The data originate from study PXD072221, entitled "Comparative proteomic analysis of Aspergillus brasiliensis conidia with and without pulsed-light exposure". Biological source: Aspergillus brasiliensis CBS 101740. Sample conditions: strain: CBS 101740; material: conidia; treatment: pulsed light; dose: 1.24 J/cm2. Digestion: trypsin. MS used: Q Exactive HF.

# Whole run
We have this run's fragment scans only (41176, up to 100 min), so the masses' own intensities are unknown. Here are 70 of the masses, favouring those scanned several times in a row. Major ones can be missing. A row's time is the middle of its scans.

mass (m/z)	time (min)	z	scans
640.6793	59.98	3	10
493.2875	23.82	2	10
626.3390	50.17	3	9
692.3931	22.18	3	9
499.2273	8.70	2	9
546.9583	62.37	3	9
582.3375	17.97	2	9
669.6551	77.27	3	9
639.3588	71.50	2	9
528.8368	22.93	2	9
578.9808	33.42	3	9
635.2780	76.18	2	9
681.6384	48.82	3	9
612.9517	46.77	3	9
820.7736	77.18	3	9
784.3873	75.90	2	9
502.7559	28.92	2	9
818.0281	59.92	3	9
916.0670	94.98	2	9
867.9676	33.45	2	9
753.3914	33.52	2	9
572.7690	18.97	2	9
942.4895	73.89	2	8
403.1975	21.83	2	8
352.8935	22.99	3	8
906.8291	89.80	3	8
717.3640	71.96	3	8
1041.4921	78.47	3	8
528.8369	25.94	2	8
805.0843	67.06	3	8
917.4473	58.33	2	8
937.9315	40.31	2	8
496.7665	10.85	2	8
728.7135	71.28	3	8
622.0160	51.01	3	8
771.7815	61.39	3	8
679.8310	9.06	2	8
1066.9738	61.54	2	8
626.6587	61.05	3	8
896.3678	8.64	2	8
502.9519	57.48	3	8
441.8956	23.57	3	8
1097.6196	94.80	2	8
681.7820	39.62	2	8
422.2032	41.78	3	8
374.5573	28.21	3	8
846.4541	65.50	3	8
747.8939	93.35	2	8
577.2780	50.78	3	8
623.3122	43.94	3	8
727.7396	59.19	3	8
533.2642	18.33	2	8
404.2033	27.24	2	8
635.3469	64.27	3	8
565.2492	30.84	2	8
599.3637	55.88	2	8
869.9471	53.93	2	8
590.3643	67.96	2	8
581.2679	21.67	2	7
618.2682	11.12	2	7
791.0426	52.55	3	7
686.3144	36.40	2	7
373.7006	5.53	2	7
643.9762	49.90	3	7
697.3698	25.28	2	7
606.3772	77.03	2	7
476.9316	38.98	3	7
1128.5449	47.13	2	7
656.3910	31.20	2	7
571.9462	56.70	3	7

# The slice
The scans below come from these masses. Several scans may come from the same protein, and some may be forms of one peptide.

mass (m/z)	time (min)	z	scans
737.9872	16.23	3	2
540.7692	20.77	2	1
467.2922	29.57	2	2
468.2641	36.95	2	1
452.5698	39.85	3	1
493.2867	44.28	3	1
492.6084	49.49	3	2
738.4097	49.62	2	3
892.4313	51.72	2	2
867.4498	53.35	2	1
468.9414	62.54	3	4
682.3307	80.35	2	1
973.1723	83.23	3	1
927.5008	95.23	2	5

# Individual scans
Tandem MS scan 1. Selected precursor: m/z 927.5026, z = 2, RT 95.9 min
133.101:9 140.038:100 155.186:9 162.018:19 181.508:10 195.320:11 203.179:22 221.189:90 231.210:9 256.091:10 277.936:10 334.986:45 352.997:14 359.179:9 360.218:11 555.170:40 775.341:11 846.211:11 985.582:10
Peaks accounted for: nothing assigned
Proposed peptides: unknown

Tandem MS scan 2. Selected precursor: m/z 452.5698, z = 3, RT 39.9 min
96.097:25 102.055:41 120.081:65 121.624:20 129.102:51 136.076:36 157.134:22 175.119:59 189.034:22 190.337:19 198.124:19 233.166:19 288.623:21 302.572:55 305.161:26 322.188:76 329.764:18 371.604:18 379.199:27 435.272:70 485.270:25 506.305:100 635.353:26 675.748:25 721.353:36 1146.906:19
Peaks accounted for:
m/z 506.305: y(4)
m/z 322.188: y(2)
m/z 435.272: y(3)
m/z 120.081: imm(F)
m/z 175.119: y(1)
m/z 102.055: imm(E)
m/z 721.353: b(6)
m/z 136.076: imm(Y)
m/z 379.199: b(3)
m/z 305.161: y(2)-NH3
m/z 635.353: y(5)
m/z 198.124: b(2)-H2O
Proposed peptides:
1. KSYINDEALFR, very strong, 99%
Source protein: Transaldolase (ASPBRDRAFT_175619, A0A1L9ULK4)

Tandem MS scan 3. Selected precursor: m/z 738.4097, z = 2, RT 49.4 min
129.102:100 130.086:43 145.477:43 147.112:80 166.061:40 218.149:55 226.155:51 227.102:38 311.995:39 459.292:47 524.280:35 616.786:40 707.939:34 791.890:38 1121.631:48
Peaks accounted for:
m/z 129.102: y(1)-H2O
m/z 147.112: y(1)
m/z 218.149: y(2)
m/z 226.155: b(2)
m/z 459.292: y(5)
m/z 130.086: y(1)-NH3
m/z 227.102: internal-PE
Proposed peptides:
1. KPEYASLIDAAVAK, strong, 90%
Source protein: Transaldolase (ASPBRDRAFT_175619, A0A1L9ULK4)

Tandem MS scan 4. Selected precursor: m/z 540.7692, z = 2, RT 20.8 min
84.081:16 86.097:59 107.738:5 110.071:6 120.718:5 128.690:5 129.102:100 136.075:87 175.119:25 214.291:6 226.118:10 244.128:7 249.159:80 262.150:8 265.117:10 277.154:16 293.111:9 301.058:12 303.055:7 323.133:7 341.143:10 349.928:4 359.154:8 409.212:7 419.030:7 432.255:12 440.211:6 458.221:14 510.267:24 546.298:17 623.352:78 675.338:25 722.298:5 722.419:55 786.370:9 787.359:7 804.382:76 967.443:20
Peaks accounted for:
m/z 136.075: imm(Y)
m/z 249.159: a(2)
m/z 804.382: y(7)
m/z 86.097: imm(L/I)
m/z 675.338: y(6)
m/z 175.119: y(1)
m/z 967.443: y(8)
m/z 546.298: y(5)
m/z 277.154: b(2)
m/z 432.255: y(4)
m/z 265.117: internal-YE-CO
m/z 786.370: y(7)-H2O
m/z 293.111: internal-YE
m/z 262.150: y(2)
m/z 787.359: y(7)-NH3
Proposed peptides:
1. LYEENGISR, very strong, 99%
Source protein: Transaldolase (ASPBRDRAFT_175619, A0A1L9ULK4)
Probably co-isolated: DDKVITAYR (2+), giving b(3) 359.154, b(4) 458.221, y(4) 510.267, y(5) 623.352, y(6) 722.419

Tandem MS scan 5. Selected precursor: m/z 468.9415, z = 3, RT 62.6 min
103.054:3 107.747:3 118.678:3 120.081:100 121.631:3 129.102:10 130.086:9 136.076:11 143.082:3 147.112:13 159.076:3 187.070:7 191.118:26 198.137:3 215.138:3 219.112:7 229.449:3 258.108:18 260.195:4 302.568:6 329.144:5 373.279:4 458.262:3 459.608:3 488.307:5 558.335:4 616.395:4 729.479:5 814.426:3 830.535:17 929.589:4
Peaks accounted for:
m/z 120.081: imm(F)
m/z 191.118: a(2)
m/z 258.108: internal-AAD
m/z 830.535: y(7)
m/z 147.112: y(1)
m/z 129.102: y(1)-H2O
m/z 130.086: y(1)-NH3
m/z 219.112: b(2)
m/z 187.070: internal-AD
m/z 488.307: y(4)
m/z 329.144: internal-AADA
m/z 729.479: y(6)
m/z 373.279: y(3)
m/z 929.589: y(8)
m/z 616.395: y(5)
m/z 558.335: y(10)++
m/z 260.195: y(2)
m/z 159.076: internal-AD-CO
m/z 143.082: internal-AA
m/z 215.138: internal-TL
Proposed peptides:
1. FAADAVTLKDILK, very strong, 99%
Source protein: Transaldolase (ASPBRDRAFT_175619, A0A1L9ULK4)

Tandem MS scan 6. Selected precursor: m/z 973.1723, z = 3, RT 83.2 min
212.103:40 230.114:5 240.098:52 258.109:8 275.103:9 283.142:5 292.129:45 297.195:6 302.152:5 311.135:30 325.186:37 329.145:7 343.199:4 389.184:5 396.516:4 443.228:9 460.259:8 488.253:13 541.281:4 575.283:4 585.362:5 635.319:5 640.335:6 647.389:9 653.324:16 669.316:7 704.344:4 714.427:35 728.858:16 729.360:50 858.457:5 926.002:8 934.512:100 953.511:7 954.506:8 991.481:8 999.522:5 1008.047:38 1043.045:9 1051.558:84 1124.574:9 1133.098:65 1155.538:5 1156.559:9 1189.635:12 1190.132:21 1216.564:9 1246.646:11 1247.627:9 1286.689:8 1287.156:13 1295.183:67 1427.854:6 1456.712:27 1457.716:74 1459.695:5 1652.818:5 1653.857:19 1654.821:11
Peaks accounted for:
m/z 934.512: y(16)++
m/z 1051.558: y(18)++
m/z 1295.183: y(22)++
m/z 1133.098: y(19)++
m/z 240.098: b(3)-H2O
m/z 212.103: internal-PN
m/z 1008.047: y(17)++
m/z 325.186: internal-PNL
m/z 714.427: y(12)++
m/z 311.135: b(4)-H2O
m/z 1190.132: y(20)++ isotope
m/z 653.324: b(7)
m/z 1189.635: y(20)++
m/z 1246.646: y(21)++
m/z 647.389: y(5)
m/z 1124.574: y(19)-NH3++
m/z 1043.045: y(18)-NH3++
m/z 926.002: y(16)-NH3++
m/z 258.109: b(3)
m/z 329.145: b(4)
m/z 1427.854: y(12)
m/z 999.522: y(17)-NH3++
m/z 230.114: a(3)
m/z 635.319: b(7)-H2O
m/z 283.142: internal-APN
m/z 575.283: internal-PNLYS
Proposed peptides:
1. (ac)-AGSAPNLYSFPNNDALAQQLRPYVLR, strong, 90%
Source protein: 6-phosphogluconolactonase (ASPBRDRAFT_52938, A0A1L9UTU5)
Probably co-isolated: YQPVPGFSDALEQFAFK (2+), giving b(2) 292.129, b(3) 389.184, b(4) 488.253, y(8) 953.511, y(13) 1456.712

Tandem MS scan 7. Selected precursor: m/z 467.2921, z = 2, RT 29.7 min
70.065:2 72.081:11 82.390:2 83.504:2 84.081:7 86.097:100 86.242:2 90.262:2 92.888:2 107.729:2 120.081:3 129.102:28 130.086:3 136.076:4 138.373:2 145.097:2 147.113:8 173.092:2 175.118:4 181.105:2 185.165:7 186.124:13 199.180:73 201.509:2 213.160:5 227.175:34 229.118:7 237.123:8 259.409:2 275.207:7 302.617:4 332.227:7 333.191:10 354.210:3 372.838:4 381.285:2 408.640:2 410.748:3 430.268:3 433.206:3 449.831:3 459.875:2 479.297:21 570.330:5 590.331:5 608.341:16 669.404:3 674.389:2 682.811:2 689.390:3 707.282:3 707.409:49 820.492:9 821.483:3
Peaks accounted for:
m/z 86.097: imm(L/I)
m/z 199.180: a(2)
m/z 707.409: y(6)
m/z 227.175: b(2)
m/z 129.102: y(1)-H2O
m/z 479.297: y(4)
m/z 608.341: y(5)
m/z 186.124: internal-GK
m/z 72.081: imm(V)
m/z 333.191: internal-FGK
m/z 820.492: y(7)
m/z 147.113: y(1)
m/z 84.081: imm(K-NH3)
m/z 332.227: y(3)
m/z 275.207: y(2)
m/z 229.118: internal-VE
m/z 185.165: internal-LV-CO
m/z 590.331: y(5)-H2O
m/z 213.160: internal-LV
m/z 120.081: imm(F)
m/z 130.086: y(1)-NH3
m/z 354.210: y(6)++
m/z 410.748: y(7)++
m/z 433.206: internal-VEFG
Proposed peptides:
1. LLVEFGKK, very strong, 99%
Source protein: Transaldolase (ASPBRDRAFT_175619, A0A1L9ULK4)

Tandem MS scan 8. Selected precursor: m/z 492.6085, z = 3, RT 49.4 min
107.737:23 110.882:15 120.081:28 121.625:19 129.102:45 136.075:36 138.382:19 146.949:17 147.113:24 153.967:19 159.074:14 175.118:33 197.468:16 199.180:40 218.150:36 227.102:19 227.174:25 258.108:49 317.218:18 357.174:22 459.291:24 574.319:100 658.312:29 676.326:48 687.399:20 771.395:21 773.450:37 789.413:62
The same neutral mass as scan 3, in a different charge state and at about the same time. The peaks in common include that scan's y(1), y(2) and y(5).
Peaks accounted for:
m/z 574.319: y(6)
m/z 789.413: b(7)
m/z 258.108: internal-DAA
m/z 676.326: b(6)
m/z 129.102: y(1)-H2O
m/z 199.180: internal-LI-CO
m/z 218.150: y(2)
m/z 136.075: imm(Y)
m/z 658.312: b(6)-H2O
m/z 227.174: internal-LI
m/z 459.291: y(5)
m/z 147.113: y(1)
m/z 357.174: internal-DAAV
m/z 771.395: b(7)-H2O
m/z 687.399: y(7)
m/z 227.102: internal-PE
m/z 317.218: y(3)
m/z 159.074: internal-AS
Proposed peptides:
1. KPEYASLIDAAVAK, very strong, 99%
Source protein: Transaldolase (ASPBRDRAFT_175619, A0A1L9ULK4)

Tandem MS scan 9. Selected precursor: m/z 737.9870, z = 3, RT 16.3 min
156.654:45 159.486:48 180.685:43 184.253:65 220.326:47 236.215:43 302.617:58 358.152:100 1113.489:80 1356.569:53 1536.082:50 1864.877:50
Peaks accounted for:
m/z 1113.489: y(9)
m/z 1356.569: y(11)
Proposed peptides:
1. QAHM(ox)C(cam)VLNEGC(cam)EEEAYKK, weak, 60%
Source protein: 40S ribosomal protein S12 (ASPBRDRAFT_197296, A0A1L9UG09), if the peptide is right

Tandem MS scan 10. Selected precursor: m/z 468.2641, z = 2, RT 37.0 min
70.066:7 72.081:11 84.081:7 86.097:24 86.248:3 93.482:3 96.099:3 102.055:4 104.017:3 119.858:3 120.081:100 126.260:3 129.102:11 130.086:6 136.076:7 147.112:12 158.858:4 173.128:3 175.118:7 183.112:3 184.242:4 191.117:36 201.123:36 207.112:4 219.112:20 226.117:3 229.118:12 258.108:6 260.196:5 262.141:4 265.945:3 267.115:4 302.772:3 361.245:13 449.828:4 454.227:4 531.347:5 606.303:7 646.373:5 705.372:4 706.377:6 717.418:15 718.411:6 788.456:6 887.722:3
Relative to scan 5, the neutral mass is about 469.29 Da lighter. Shared peaks include that scan's b(2), y(1) and y(2). Shifted by that mass: that scan's y(7) to 361.245 (y(3) here).
Peaks accounted for:
m/z 120.081: imm(F)
m/z 201.123: internal-VT
m/z 191.117: a(2)
m/z 86.097: imm(L/I)
m/z 219.112: b(2)
m/z 717.418: y(7)
m/z 361.245: y(3)
m/z 147.112: y(1)
m/z 129.102: y(1)-H2O
m/z 72.081: imm(V)
m/z 84.081: imm(K-NH3)
m/z 258.108: internal-AAD
m/z 130.086: y(1)-NH3
m/z 531.347: y(5)
m/z 260.196: y(2)
m/z 646.373: y(6)
m/z 183.112: internal-VT-H2O
m/z 173.128: internal-VT-CO
Proposed peptides:
1. FAADAVTLK, very strong, 99%
Source protein: Transaldolase (ASPBRDRAFT_175619, A0A1L9ULK4)

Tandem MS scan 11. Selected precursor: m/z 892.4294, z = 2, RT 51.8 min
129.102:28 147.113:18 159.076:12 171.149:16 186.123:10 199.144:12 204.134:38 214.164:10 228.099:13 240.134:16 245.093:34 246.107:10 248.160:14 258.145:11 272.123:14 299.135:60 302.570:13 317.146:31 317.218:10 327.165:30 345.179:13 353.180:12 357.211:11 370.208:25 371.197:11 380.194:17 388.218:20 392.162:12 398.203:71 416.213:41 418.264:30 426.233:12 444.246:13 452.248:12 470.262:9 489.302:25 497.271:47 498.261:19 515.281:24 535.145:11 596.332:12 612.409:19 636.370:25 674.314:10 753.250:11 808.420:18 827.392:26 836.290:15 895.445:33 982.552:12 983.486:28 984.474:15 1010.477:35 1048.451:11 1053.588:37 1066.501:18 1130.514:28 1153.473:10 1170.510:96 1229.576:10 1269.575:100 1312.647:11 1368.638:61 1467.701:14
Peaks accounted for:
m/z 1269.575: y(12)
m/z 1170.510: y(11)
m/z 398.203: b(5)-H2O
m/z 1368.638: y(13)
m/z 299.135: b(4)-H2O
m/z 497.271: b(6)-H2O
m/z 416.213: b(5)
m/z 204.134: y(2)
m/z 1010.477: y(10)
m/z 895.445: y(9)
m/z 317.146: b(4)
m/z 418.264: y(4)
m/z 129.102: y(1)-H2O
m/z 489.302: y(5)
m/z 636.370: y(6)
m/z 515.281: b(6)
m/z 388.218: a(5)
m/z 147.113: y(1)
m/z 808.420: y(8)
m/z 171.149: internal-VV-CO
m/z 240.134: internal-GTV-H2O
m/z 1467.701: y(14)
m/z 228.099: internal-SGT-H2O
m/z 345.179: internal-SGTV
m/z 199.144: internal-VV
m/z 159.076: b(2)
m/z 357.211: internal-GTVV
m/z 258.145: internal-GTV
m/z 317.218: y(3)
m/z 1153.473: y(11)-NH3
m/z 186.123: y(2)-H2O
m/z 246.107: internal-SGT
Proposed peptides:
1. ASGTVVVC(cam)DSGDFATIGK, very strong, 99%
Source protein: Transaldolase (ASPBRDRAFT_175619, A0A1L9ULK4)
Probably co-isolated: KVIISAPSADAPM(ox)FVM(ox)GVNNTSYTK (3+), giving y(2) 248.160, b(6) 612.409, y(7) 827.392, b(10) 982.552, b(11) 1053.588, y(10) 1130.514, y(11) 1229.576

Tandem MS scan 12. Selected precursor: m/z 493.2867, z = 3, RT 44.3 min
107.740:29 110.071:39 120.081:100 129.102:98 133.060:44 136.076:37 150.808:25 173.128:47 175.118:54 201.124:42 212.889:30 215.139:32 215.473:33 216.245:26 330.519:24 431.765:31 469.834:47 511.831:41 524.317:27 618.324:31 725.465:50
Peaks accounted for: nothing assigned
Proposed peptides: no reliable match

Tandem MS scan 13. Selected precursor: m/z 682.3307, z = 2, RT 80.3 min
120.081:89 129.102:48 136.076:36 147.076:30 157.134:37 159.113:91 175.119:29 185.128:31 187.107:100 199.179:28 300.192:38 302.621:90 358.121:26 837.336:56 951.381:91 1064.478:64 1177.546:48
Peaks accounted for:
m/z 187.107: b(2)
m/z 159.113: a(2)
m/z 951.381: y(7)
m/z 120.081: imm(F)
m/z 1064.478: y(8)
m/z 837.336: y(6)
m/z 1177.546: y(9)
m/z 300.192: b(3)
m/z 136.076: imm(Y)
m/z 147.076: y(1)
Proposed peptides:
1. SVLLNYFQTEQ, carrying a sodium ion in place of a proton (+21.982 Da) at an undetermined site, strong, 90%
Source protein: 40S ribosomal protein S12 (ASPBRDRAFT_197296, A0A1L9UG09)

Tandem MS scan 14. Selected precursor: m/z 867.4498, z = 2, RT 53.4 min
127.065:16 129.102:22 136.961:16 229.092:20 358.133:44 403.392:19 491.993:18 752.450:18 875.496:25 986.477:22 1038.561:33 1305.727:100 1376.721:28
Peaks accounted for:
m/z 1305.727: y(12)
m/z 358.133: b(3)
m/z 1038.561: y(9)
m/z 875.496: y(8)
m/z 229.092: b(2)
Proposed peptides:
1. NNEAPAVYSLATTVQR, strong, 90%
Source protein: Uncharacterized protein (ASPBRDRAFT_180929, A0A1L9UGB3)

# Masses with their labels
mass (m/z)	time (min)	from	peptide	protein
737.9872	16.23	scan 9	QAHM(ox)C(cam)VLNEGC(cam)EEEAYKK (uncertain)	40S ribosomal protein S12 (A0A1L9UG09), if the peptide is right
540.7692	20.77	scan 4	LYEENGISR	Transaldolase (A0A1L9ULK4)
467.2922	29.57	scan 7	LLVEFGKK	Transaldolase (A0A1L9ULK4)
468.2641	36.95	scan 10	FAADAVTLK	Transaldolase (A0A1L9ULK4)
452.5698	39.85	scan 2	KSYINDEALFR	Transaldolase (A0A1L9ULK4)
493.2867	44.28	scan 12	unknown	-
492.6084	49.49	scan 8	KPEYASLIDAAVAK	Transaldolase (A0A1L9ULK4)
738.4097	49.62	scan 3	KPEYASLIDAAVAK	Transaldolase (A0A1L9ULK4)
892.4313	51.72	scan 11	ASGTVVVC(cam)DSGDFATIGK	Transaldolase (A0A1L9ULK4)
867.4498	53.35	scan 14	NNEAPAVYSLATTVQR	Uncharacterized protein (A0A1L9UGB3)
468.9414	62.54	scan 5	FAADAVTLKDILK	Transaldolase (A0A1L9ULK4)
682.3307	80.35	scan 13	SVLLNYFQTEQ and a sodium ion in place of a proton (+21.982 Da), position not fixed by the fragments	40S ribosomal protein S12 (A0A1L9UG09)
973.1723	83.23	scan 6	(ac)-AGSAPNLYSFPNNDALAQQLRPYVLR	6-phosphogluconolactonase (A0A1L9UTU5)
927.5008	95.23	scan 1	unknown	-

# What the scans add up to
- Scans 2, 3, 4, 5, 7, 8, 10 and 11: 7 peptides of Transaldolase (ASPBRDRAFT_175619, A0A1L9ULK4). These scans cover residues 10-27, 46-59, 78-85, 119-127, 277-287 and 307-319 of its 324 residues.